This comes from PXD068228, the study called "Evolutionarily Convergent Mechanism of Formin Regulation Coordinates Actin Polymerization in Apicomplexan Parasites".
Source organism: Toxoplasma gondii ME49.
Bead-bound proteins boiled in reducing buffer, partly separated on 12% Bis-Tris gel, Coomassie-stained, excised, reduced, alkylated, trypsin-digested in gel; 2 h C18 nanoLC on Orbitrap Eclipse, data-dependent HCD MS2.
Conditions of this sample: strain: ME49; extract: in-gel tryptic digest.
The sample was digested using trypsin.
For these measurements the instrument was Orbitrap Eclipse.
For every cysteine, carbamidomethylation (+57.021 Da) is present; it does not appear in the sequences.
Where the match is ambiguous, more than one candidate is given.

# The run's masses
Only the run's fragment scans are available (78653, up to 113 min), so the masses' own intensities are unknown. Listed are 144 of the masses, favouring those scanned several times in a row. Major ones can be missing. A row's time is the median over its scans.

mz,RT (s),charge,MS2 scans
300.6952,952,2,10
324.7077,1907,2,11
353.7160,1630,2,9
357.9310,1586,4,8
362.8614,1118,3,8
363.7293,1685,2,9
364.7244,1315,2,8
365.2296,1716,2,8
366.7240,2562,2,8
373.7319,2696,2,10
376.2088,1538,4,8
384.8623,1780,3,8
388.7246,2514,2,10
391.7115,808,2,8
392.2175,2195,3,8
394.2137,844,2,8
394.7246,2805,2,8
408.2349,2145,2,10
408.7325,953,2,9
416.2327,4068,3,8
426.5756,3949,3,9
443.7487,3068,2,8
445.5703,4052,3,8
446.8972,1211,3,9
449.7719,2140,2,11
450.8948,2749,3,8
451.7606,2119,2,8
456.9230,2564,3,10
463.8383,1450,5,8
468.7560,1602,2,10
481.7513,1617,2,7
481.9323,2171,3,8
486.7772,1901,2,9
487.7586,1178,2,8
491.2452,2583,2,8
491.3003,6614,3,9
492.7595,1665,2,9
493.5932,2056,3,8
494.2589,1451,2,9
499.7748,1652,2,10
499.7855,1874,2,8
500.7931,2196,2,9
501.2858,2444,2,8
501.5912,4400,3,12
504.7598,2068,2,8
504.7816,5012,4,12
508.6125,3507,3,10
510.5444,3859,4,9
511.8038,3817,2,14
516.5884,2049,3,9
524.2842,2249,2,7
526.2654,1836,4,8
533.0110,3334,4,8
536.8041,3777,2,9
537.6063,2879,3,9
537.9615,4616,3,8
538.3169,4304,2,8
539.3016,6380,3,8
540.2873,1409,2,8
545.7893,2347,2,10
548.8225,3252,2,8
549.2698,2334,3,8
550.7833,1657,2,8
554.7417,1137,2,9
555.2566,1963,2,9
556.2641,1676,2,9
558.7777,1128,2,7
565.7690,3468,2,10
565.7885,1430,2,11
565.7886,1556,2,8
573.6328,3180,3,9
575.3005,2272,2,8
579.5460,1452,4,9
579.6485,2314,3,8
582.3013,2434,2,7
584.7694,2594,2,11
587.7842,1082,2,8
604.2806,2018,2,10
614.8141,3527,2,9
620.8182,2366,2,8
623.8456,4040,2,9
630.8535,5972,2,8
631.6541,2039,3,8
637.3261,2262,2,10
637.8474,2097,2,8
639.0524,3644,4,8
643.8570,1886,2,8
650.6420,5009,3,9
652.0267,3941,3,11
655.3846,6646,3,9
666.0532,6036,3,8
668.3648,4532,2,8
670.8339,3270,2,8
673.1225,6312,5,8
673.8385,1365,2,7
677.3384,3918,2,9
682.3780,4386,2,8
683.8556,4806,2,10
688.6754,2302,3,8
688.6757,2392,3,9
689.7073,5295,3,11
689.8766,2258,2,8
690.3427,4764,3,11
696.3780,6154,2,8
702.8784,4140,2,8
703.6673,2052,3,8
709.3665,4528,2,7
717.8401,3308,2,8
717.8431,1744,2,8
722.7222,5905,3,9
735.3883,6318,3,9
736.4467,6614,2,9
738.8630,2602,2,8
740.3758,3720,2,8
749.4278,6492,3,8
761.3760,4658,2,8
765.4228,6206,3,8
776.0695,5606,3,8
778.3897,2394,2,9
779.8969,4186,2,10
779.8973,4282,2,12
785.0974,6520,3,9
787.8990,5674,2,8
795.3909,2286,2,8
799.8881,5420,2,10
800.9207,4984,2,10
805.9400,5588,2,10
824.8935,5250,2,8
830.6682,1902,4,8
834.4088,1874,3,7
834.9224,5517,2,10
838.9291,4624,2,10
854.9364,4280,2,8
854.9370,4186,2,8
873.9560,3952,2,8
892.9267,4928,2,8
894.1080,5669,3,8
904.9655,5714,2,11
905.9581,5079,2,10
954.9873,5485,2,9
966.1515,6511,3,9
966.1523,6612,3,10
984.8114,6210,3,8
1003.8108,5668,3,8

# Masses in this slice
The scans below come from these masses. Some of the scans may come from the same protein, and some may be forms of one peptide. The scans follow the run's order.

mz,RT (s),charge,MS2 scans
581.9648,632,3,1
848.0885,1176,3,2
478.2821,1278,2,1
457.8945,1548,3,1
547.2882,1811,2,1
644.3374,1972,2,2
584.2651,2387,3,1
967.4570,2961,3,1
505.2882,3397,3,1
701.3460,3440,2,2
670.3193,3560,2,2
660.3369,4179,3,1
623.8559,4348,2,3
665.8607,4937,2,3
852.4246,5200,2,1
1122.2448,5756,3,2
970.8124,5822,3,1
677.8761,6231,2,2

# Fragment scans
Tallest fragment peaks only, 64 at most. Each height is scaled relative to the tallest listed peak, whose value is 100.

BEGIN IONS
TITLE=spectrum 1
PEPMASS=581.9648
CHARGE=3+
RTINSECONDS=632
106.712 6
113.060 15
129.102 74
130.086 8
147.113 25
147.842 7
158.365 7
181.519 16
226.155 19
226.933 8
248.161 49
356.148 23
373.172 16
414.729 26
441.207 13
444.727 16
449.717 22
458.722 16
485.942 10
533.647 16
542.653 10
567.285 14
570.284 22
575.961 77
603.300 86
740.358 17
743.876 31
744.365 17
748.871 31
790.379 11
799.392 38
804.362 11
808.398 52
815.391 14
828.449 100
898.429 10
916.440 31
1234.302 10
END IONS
Candidate: KEDKENATPKPEETK (0.99)
Source protein: Uncharacterized protein (TGME49_244460, S8GPR1)
Fragment annotation:
y7 828.449
y5 603.300
prec-H2O^3+ 575.961
y1-H2O 129.102
y14^2+ 808.398
y2 248.161
b14^2+ 799.392
b13^2+ 748.871
y13^2+ 743.876
b8 916.440
y7^2+ 414.729
y1 147.113
b3-NH3 356.148
b8-H2O^2+ 449.717
int(PK) 226.155
b13-NH3^2+ 740.358
b3 373.172
b8^2+ 458.722
b7 815.391
b14-H2O^2+ 790.379
b8-H2O 898.429
y1-NH3 130.086

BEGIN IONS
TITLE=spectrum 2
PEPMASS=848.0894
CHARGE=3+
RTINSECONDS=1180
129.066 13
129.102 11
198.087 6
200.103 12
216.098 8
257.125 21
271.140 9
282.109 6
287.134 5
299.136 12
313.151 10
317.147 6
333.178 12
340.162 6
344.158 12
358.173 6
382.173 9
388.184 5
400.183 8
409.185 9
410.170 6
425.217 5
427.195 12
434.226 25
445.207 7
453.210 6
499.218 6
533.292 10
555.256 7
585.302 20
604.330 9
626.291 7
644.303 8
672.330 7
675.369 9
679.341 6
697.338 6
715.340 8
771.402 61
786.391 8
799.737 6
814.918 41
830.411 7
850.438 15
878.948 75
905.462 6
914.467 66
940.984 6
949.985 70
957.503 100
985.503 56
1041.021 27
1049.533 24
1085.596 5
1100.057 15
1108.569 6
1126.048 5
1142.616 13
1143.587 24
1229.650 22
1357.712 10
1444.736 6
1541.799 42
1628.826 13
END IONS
Candidate: GAQSTQAAAGASPSGASGKPGQAAVTGEK (0.99)
Source protein: Uncharacterized protein (TGME49_244460, S8GPR1)
Fragment annotation:
y10 957.503
y20^2+ 878.948
y22^2+ 949.985
y21^2+ 914.467
y17^2+ 771.402
y23^2+ 985.503
y17 1541.799
y18^2+ 814.918
y24-NH3^2+ 1041.021
y4 434.226
y24^2+ 1049.533
y13 1229.650
b3 257.125
y25^2+ 1100.057
y19^2+ 850.438
b2 129.066
y18 1628.826
y12 1142.616
int(QST-H2O) 299.136
y3 333.178
b5-H2O 427.195
int(AQ) 200.103
b4 344.158
y1-H2O 129.102
int(GASP) 313.151
y15 1357.712
y5 533.292
y6 604.330
y7 675.369
int(QAA) 271.140
int(PSGAS) 400.183
b7 644.303
b8 715.340
int(QS) 216.098
b5 445.207
b7-H2O 626.291
b6-H2O 555.256
y22-H2O^2+ 940.984
y16 1444.736
int(QS-H2O) 198.087
y21-H2O^2+ 905.462
int(QST) 317.147
y11 1085.596
int(AQST) 388.184
int(PGQAA) 425.217
int(AQS) 287.134

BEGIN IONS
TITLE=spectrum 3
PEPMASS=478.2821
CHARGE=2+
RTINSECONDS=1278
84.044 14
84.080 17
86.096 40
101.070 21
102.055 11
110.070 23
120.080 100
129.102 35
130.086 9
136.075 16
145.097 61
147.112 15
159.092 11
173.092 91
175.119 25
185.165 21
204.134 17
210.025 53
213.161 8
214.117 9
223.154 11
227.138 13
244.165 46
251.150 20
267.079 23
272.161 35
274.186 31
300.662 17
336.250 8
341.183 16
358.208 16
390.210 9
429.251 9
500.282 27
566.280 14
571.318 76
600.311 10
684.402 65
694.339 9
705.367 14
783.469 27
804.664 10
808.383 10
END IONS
Candidate: TAVLAAANPK (0.99)
Source protein: DNA helicase (TGME49_237220, A0A125YTJ3)
Fragment annotation:
b2 173.092
y6 571.318
y7 684.402
a2 145.097
y2 244.165
immonium L/I 86.096
b3 272.161
y1-H2O 129.102
y5 500.282
y8 783.469
int(VL-CO) 185.165
immonium K-NH3 84.080
y3 358.208
y3-NH3 341.183
y1 147.112
y2-NH3 227.138
y1-NH3 130.086
int(AAA) 214.117
int(VL) 213.161

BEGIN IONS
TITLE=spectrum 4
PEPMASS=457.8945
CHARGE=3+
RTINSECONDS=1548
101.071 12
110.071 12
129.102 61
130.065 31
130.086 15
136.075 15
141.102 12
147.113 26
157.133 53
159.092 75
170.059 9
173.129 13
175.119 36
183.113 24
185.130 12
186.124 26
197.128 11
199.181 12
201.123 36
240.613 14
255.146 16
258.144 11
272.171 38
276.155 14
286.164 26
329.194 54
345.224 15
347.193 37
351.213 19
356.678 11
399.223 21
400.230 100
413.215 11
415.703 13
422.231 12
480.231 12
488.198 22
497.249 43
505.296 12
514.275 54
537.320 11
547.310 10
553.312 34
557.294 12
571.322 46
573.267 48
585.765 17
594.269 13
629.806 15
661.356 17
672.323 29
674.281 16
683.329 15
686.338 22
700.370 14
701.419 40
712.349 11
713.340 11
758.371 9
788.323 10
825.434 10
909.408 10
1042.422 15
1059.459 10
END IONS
Candidate: AIKDEDWNAGPR (0.99)
Source protein: Uncharacterized protein (TGME49_244460, S8GPR1)
Fragment annotation:
y4 400.230
immonium W 159.092
y3 329.194
y5 514.275
a2 157.133
y5-NH3 497.249
y2 272.171
y1 175.119
b6 672.323
int(KDED) 488.198
prec^2+ 686.338
y10-NH3^2+ 585.765
y2-NH3 255.146
y6-NH3 683.329
y9-NH3 1042.422
y10^2+ 594.269
b5 557.294
b2 185.130
y9 1059.459
Likely also present: KAHVM(+15.99)EIQVNGGSIAEK (4+, m/z 457.49): y1 147.113, y2 276.155, y3 347.193, y5 547.310, y7 661.356, b6 712.349, b7 825.434

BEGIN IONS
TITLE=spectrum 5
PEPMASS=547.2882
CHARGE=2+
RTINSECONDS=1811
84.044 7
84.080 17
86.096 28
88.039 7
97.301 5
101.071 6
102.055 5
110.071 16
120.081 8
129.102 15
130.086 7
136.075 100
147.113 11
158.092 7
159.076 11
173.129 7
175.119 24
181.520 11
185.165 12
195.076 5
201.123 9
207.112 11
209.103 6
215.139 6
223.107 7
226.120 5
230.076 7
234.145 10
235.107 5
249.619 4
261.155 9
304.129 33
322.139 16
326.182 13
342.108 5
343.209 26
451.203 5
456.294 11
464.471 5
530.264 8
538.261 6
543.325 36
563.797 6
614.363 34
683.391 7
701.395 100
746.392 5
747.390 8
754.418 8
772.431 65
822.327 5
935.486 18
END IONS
Candidate: ASYASASLPAR (0.99)
Source protein: Uncharacterized protein (TGME49_244460, S8GPR1)
Fragment annotation:
immonium Y 136.075
y7 701.395
y8 772.431
y5 543.325
y6 614.363
b3-H2O 304.129
immonium L/I 86.096
y3 343.209
y1 175.119
y9 935.486
b3 322.139
y3-NH3 326.182
int(YA-CO) 207.112
y4 456.294
b2 159.076
int(SL) 201.123
y8-H2O 754.418
y1-NH3 158.092
int(SL-CO) 173.129
int(YA) 235.107

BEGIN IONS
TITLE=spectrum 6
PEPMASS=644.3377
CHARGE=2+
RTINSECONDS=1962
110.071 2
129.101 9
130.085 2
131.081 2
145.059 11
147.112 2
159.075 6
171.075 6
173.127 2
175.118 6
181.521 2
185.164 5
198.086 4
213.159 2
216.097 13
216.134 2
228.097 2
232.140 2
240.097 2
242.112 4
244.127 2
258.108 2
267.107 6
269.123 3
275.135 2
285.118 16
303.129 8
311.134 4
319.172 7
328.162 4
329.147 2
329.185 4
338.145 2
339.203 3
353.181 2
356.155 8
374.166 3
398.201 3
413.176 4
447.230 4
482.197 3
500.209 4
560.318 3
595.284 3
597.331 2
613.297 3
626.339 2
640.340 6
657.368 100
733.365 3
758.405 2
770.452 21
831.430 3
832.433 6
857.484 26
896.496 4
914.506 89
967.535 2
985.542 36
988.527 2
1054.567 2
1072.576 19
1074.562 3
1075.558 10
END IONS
Candidate: SGASAGSLPLQSGR (0.99)
Source protein: Uncharacterized protein (TGME49_244460, S8GPR1)
Fragment annotation:
y6 657.368
y9 914.506
y10 985.542
y8 857.484
y7 770.452
y11 1072.576
b4-H2O 285.118
b3 216.097
b2 145.059
b4 303.129
b5-H2O 356.155
y3 319.172
y1 175.118
y6-NH3 640.340
int(AS) 159.075
b3-H2O 198.086
y9-H2O 896.496
b6-H2O 413.176
y4 447.230
b7-H2O 500.209
b5 374.166
b8-H2O 613.297
int(PLQ) 339.203
y5 560.318
y11-H2O 1054.567
int(AS-CO) 131.081
a4 275.135
y2 232.140
y10-H2O 967.535

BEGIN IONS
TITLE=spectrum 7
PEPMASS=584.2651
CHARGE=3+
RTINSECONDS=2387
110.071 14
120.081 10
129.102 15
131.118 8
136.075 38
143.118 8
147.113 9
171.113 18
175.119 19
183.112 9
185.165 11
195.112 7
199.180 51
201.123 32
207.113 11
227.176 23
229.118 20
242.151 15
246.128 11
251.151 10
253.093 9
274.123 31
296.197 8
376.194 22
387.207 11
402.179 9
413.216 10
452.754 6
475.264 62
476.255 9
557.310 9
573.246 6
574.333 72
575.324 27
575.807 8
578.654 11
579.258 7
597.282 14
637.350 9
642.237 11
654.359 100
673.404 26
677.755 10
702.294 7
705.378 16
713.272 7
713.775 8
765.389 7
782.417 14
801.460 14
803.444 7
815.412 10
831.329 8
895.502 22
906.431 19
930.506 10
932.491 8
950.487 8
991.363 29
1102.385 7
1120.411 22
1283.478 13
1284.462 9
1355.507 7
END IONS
Candidate: LLVAAYECEECHEK (0.99)
Source protein: DNA helicase (TGME49_237220, A0A125YTJ3)
Fragment annotation:
a2 199.180
immonium Y 136.075
y7 991.363
b2 227.176
y8 1120.411
int(VAA) 242.151
y1-H2O 129.102
immonium H 110.071
y9 1283.478
y9^2+ 642.237
y3^2+ 207.113
y3 413.216
y10^2+ 677.755
y1 147.113
y11^2+ iso1 713.775
y6 831.329
y5 702.294
y11^2+ 713.272
y8-H2O 1102.385
y4 573.246
Likely also present: EVLHDKVEQVVVSNR (3+, m/z 584.32): y1 175.119, b2 229.118, y3 376.194, y4 475.264, y5 574.333, y6 673.404, y7 801.460, y8 930.506

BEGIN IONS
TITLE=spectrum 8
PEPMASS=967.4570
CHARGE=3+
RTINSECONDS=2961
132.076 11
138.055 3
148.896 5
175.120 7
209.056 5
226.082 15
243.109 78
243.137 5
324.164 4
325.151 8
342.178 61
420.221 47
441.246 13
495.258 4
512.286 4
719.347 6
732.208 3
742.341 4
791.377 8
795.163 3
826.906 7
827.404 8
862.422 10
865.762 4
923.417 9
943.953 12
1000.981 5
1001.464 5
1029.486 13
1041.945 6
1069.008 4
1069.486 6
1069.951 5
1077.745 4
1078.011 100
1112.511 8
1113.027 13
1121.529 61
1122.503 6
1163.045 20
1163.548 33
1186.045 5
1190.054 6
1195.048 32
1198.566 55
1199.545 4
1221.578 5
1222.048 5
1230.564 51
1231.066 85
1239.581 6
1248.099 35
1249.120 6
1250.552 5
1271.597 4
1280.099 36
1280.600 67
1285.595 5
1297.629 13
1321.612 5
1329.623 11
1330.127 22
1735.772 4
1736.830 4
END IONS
Candidate: NQVVAM(+15.99)SPGNYAASGVATSRPAGYDGSTR (0.99)
Source protein: Uncharacterized protein (TGME49_244460, S8GPR1)
Fragment annotation:
y22^2+ 1078.011
y25^2+ iso1 1231.066
b2 243.109
y26^2+ iso1 1280.600
y23^2+ 1121.529
b3 342.178
y25-CH4SO^2+ 1198.566
y25^2+ 1230.564
y4 420.221
y26^2+ 1280.099
y26-CH4SO^2+ 1248.099
y24-CH4SO^2+ iso1 1163.548
y24^2+ 1195.048
y27^2+ iso1 1330.127
y24-CH4SO^2+ 1163.045
b2-NH3 226.082
y21^2+ 1029.486
y27-CH4SO^2+ 1297.629
b4 441.246
y19^2+ 943.953
y27^2+ 1329.623
y18^2+ 862.422
y9 923.417
b3-NH3 325.151
y17^2+ iso1 827.404
y17^2+ 826.906
y1 175.120
y25-NH3^2+ 1222.048
y20^2+ 1000.981
y13-NH3 1321.612
y24-H2O^2+ 1186.045
y26-NH3^2+ 1271.597
b5-NH3 495.258
y22-H2O^2+ 1069.008
b5 512.286
b3-H2O 324.164

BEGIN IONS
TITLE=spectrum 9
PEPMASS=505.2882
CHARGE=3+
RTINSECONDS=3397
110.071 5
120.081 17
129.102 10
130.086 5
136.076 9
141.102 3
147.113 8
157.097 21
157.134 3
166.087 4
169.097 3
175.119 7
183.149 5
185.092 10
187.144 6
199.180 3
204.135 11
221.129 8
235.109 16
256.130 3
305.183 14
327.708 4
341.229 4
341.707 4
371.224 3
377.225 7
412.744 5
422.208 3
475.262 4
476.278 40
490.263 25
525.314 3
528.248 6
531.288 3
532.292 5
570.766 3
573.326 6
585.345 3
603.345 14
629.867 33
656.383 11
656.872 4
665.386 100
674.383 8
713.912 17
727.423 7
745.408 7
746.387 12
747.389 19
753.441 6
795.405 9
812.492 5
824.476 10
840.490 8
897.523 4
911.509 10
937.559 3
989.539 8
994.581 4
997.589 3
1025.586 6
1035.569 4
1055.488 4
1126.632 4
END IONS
Candidate: SPALRPFAALGQTGK (0.99)
Source protein: Uncharacterized protein (TGME49_244460, S8GPR1)
Fragment annotation:
y13^2+ 665.386
y14^3+ 476.278
y12^2+ 629.867
y5 490.263
a2 157.097
immonium F 120.081
y14^2+ 713.912
y6 603.345
y3 305.183
y2 204.135
b2 185.092
y1-H2O 129.102
b9 911.509
y7 674.383
y10 989.539
y1 147.113
y11^2+ 573.326
y1-NH3 130.086
int(ALR) 341.229
y13-NH3^2+ 656.872
int(PA) 169.097
b5 525.314
int(PA-CO) 141.102
b3 256.130

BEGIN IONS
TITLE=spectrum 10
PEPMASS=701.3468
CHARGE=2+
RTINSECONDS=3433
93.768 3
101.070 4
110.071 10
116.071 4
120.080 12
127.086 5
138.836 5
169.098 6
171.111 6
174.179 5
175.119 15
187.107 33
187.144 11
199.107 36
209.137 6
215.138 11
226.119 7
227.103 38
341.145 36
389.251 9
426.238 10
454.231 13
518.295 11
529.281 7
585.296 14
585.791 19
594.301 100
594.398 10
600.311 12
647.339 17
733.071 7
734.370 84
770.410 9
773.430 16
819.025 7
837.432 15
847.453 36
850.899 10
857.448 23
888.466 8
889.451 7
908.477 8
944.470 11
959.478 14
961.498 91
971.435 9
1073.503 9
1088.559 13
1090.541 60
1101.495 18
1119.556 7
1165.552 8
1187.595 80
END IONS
Candidate: DVPENLSEETLR (0.99)
Source protein: Uncharacterized protein (TGME49_244460, S8GPR1)
Fragment annotation:
y10^2+ 594.301
y8 961.498
y6 734.370
y10 1187.595
y9 1090.541
int(PE) 227.103
y7 847.453
int(PEN) 341.145
int(PE-CO) 199.107
a2 187.107
y10-NH3^2+ 585.791
y5 647.339
y1 175.119
y10-H2O^2+ 585.296
int(PENL) 454.231
y4 518.295
int(TL-CO) 187.144
int(TL) 215.138
y8-NH3 944.470
y3 389.251

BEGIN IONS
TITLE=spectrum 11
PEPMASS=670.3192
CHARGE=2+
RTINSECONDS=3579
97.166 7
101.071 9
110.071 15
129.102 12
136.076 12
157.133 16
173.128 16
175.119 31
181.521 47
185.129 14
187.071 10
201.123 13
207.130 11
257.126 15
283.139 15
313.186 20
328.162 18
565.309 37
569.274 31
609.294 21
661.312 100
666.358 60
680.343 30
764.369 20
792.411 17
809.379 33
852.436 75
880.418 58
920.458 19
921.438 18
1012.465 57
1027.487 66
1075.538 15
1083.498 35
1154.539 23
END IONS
Candidate: QGAACWTAFTAR (0.90)
Source protein: Uncharacterized protein (TGME49_244460, S8GPR1)
Fragment annotation:
prec-H2O^2+ 661.312
y7 852.436
y6 666.358
y8 1012.465
y5 565.309
y9 1083.498
y1 175.119
y10 1154.539
b4 328.162
b3 257.126
a1 101.071

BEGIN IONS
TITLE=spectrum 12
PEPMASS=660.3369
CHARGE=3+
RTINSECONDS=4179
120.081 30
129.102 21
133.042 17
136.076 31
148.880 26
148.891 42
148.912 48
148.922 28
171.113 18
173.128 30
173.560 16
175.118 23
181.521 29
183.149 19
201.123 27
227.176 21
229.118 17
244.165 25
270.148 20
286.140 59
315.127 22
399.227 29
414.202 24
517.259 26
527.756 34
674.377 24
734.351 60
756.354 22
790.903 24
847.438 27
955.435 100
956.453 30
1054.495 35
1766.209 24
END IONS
Candidate: DGILLVENAVGSQDHQAGR (0.90)
Source protein: Uncharacterized protein (TGME49_244460, S8GPR1)
Fragment annotation:
y9 955.435
y14^2+ 734.351
b3 286.140
y10 1054.495
y10^2+ 527.756
b4 399.227
y16^2+ 847.438
int(VE-CO) 201.123
y4-NH3 414.202
y15^2+ 790.903
y1 175.118
int(IL) 227.176
int(GI) 171.113
int(VE) 229.118

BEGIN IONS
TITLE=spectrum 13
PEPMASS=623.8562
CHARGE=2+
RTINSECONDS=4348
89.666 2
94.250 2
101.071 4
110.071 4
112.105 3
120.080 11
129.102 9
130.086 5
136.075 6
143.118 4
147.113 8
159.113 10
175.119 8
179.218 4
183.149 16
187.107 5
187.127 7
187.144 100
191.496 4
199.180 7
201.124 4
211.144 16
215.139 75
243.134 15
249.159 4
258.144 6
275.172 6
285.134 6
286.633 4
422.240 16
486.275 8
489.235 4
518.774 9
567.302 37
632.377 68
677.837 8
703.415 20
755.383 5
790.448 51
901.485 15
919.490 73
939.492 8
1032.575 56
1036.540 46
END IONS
Candidate: TLIESAPLFQK (0.99)
Source protein: Uncharacterized protein (TGME49_244460, S8GPR1)
Fragment annotation:
a2 187.144
b2 215.139
y8 919.490
y5 632.377
y9 1032.575
y7 790.448
y6 703.415
int(PL-CO) 183.149
y3 422.240
int(PL) 211.144
int(IE) 243.134
y8-H2O 901.485
immonium F 120.080
y1-H2O 129.102
y1 147.113
int(PLFQ) 486.275
y2 275.172
y2-NH3 258.144
y1-NH3 130.086
immonium Q 101.071

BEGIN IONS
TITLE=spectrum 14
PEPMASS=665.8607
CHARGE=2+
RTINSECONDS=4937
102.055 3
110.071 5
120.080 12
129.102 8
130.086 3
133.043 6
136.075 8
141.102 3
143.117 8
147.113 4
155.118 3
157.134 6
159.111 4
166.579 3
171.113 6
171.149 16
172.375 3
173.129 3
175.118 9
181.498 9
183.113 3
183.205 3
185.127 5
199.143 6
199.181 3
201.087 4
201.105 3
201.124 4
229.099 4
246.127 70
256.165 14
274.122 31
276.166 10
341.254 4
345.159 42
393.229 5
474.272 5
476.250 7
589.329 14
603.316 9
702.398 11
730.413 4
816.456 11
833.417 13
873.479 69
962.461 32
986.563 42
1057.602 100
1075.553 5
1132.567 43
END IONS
Candidate: CIALGNLLAETR (0.99)
Source protein: Uncharacterized protein (TGME49_244460, S8GPR1)
Fragment annotation:
y10 1057.602
a2 246.127
y8 873.479
y9 986.563
b3 345.159
b2 274.122
y5 589.329
y7 816.456
y2 276.166
y1 175.118
int(LG-CO) 143.117
y4 476.250
a1 133.043
int(IA-CO) 157.134
int(LG) 171.113
int(IA) 185.127
int(AE) 201.087
immonium E 102.055

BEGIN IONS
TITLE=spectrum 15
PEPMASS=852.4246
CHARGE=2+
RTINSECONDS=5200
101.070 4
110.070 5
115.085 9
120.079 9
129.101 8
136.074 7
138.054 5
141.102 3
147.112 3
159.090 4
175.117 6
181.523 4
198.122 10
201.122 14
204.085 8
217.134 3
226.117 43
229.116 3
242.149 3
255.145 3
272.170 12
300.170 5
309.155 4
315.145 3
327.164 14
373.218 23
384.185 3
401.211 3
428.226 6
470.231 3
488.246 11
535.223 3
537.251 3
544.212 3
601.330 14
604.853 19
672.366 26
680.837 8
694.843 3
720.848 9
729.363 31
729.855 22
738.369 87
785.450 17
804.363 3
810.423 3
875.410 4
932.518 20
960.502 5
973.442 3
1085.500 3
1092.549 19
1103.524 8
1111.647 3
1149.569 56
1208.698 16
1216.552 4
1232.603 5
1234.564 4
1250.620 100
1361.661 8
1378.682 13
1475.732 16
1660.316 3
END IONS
Candidate: DLPQTGCFLALDTPR (0.99)
Source protein: Uncharacterized protein (TGME49_244460, S8GPR1)
Fragment annotation:
y11 1250.620
y13^2+ 738.369
y10 1149.569
int(PQ) 226.117
y13-H2O^2+ 729.363
y6 672.366
y3 373.218
y13-NH3^2+ 729.855
y8 932.518
y9 1092.549
y7 785.450
y13 1475.732
y5 601.330
a2 201.122
int(PQT) 327.164
y12 1378.682
y2 272.170
y4 488.246
int(PQ-CO) 198.122
immonium F 120.079
y12-NH3 1361.661
y12-H2O^2+ 680.837
b10 1103.524
y1 175.117
y11-H2O 1232.603
immonium Q 101.070
int(PQT-H2O) 309.155
b10-H2O 1085.500
y2-NH3 255.145
int(PQTG) 384.185
y4-H2O 470.231
b2 229.116

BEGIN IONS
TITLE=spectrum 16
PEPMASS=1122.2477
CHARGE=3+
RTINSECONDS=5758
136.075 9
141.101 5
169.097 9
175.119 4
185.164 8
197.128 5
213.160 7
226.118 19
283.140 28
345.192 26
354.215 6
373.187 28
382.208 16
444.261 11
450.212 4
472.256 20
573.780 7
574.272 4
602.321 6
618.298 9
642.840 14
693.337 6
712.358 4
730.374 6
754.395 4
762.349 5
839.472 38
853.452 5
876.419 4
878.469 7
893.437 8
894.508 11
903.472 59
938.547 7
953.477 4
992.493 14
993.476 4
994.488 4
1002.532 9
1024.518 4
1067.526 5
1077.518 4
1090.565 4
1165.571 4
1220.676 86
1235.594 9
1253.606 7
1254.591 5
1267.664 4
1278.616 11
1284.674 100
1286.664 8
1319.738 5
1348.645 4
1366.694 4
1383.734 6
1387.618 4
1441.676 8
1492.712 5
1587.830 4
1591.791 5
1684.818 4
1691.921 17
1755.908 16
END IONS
Candidate: IVSSSQQYTTSALGSVPAGFVPGQVPLSGVAM(+15.99)GR (0.90)
Source protein: Uncharacterized protein (TGME49_244460, S8GPR1)
Fragment annotation:
y13 1284.674
y13-CH4SO 1220.676
y9 903.472
y9-CH4SO 839.472
int(PAGF) 373.187
int(PGQ) 283.140
int(PAGFV) 472.256
int(PAG) 226.118
y18-CH4SO 1691.921
y18 1755.908
int(VPGQ) 382.208
y13^2+ 642.840
immonium Y 136.075
b12-H2O 1235.594
y10 1002.532
int(PA) 169.097
a2 185.164
b8 893.437
b2 213.160
b12 1253.606
y18^2+ 878.469
y10-CH4SO 938.547
y14 1383.734
b6 602.321
b7 730.374
y7 693.337
y14-CH4SO 1319.738
b15-H2O 1492.712
int(VP) 197.128
b16-H2O 1591.791
int(PA-CO) 141.101
y4 450.212
b13 1366.694
b9 994.488
y1 175.119
b7-H2O 712.358
y13-NH3 1267.664
b8-NH3 876.419
b10-H2O 1077.518
y16 1587.830

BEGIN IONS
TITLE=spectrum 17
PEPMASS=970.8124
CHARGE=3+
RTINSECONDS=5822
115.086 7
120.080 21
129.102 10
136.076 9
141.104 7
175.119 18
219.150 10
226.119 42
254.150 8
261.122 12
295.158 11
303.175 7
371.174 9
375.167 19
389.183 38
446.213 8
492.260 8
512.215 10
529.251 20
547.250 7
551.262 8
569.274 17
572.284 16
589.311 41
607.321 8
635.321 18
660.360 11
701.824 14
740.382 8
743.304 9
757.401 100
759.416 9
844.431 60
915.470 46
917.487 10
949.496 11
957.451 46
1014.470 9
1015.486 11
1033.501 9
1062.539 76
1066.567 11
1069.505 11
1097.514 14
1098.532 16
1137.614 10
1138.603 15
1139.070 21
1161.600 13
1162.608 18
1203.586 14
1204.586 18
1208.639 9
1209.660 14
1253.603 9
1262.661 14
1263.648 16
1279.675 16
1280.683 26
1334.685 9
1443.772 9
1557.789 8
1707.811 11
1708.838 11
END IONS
Candidate: FVPQYPPCTLPYNATVFASPAPPYGR (0.90)
Source protein: Uncharacterized protein (TGME49_244460, S8GPR1)
Fragment annotation:
y7 757.401
y10 1062.539
y8 844.431
y9 915.470
int(PQ) 226.119
y5 589.311
int(PQY) 389.183
immonium F 120.080
int(PYN) 375.167
y1 175.119
b5 635.321
y11 iso1 1162.608
b10 iso1 1204.586
int(PPCTL) 569.274
y5-NH3 572.284
b10 1203.586
y12 1262.661
y11 1161.600
int(YP) 261.122
y5^2+ 295.158
a2 219.150
immonium Y 136.076
y7-NH3 740.382
a5 607.321
y4 492.260
int(PYNAT) 547.250

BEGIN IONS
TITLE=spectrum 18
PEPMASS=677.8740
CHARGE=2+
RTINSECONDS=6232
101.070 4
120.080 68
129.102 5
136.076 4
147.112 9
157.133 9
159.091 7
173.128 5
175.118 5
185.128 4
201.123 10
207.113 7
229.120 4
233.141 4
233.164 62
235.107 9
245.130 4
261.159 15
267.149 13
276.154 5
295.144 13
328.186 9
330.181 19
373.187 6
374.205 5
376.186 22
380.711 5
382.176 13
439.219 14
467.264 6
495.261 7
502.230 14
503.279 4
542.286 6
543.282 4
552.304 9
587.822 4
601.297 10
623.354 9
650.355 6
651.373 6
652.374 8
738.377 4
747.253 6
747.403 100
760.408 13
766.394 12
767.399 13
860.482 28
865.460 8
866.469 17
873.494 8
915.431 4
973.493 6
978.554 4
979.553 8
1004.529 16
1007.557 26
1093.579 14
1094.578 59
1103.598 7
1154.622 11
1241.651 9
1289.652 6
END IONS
Candidate: LSFFLPFQEVK (0.99)
Source protein: DNA helicase (TGME49_237220, A0A125YTJ3)
Fragment annotation:
y6 747.403
immonium F 120.080
y7 860.482
y8 1007.557
b3-H2O 330.181
int(PFQE) 502.230
int(SFF) 382.176
y9 1154.622
int(PFQEV) 601.297
b2 201.123
y10 1241.651
y1 147.112
b4 495.261
int(PFQ) 373.187
y5 650.355
a4 467.264
y1-H2O 129.102
y6^2+ 374.205
a2 173.128
immonium Q 101.070
y4 503.279

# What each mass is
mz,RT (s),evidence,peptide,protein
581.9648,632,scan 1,KEDKENATPKPEETK,Uncharacterized protein (S8GPR1)
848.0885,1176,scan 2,GAQSTQAAAGASPSGASGKPGQAAVTGEK,Uncharacterized protein (S8GPR1)
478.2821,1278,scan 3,TAVLAAANPK,DNA helicase (A0A125YTJ3)
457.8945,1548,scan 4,AIKDEDWNAGPR,Uncharacterized protein (S8GPR1)
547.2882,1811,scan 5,ASYASASLPAR,Uncharacterized protein (S8GPR1)
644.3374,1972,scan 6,SGASAGSLPLQSGR,Uncharacterized protein (S8GPR1)
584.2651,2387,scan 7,LLVAAYECEECHEK,DNA helicase (A0A125YTJ3)
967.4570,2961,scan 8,NQVVAM(+15.99)SPGNYAASGVATSRPAGYDGSTR,Uncharacterized protein (S8GPR1)
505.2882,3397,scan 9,SPALRPFAALGQTGK,Uncharacterized protein (S8GPR1)
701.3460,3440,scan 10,DVPENLSEETLR,Uncharacterized protein (S8GPR1)
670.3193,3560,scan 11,QGAACWTAFTAR,Uncharacterized protein (S8GPR1)
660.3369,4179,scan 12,DGILLVENAVGSQDHQAGR,Uncharacterized protein (S8GPR1)
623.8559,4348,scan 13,TLIESAPLFQK,Uncharacterized protein (S8GPR1)
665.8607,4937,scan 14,CIALGNLLAETR,Uncharacterized protein (S8GPR1)
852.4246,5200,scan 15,DLPQTGCFLALDTPR,Uncharacterized protein (S8GPR1)
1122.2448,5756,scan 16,IVSSSQQYTTSALGSVPAGFVPGQVPLSGVAM(+15.99)GR,Uncharacterized protein (S8GPR1)
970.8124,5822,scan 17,FVPQYPPCTLPYNATVFASPAPPYGR,Uncharacterized protein (S8GPR1)
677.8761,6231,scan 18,LSFFLPFQEVK,DNA helicase (A0A125YTJ3)

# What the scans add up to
- Scans 1, 2, 4, 5, 6, 8, 9, 10, 11, 12, 13, 14, 15, 16 and 17: 15 peptides of Uncharacterized protein (TGME49_244460, S8GPR1). These scans cover residues 19-37, 46-56, 137-165, 396-407, 414-436, 451-465, 521-554, 568-651, 968-979 and 1094-1120 of its 1239 residues.
- Scans 3, 7 and 18: 3 peptides of DNA helicase (TGME49_237220, A0A125YTJ3). These scans cover residues 263-276, 311-321 and 570-579 of its 865 residues.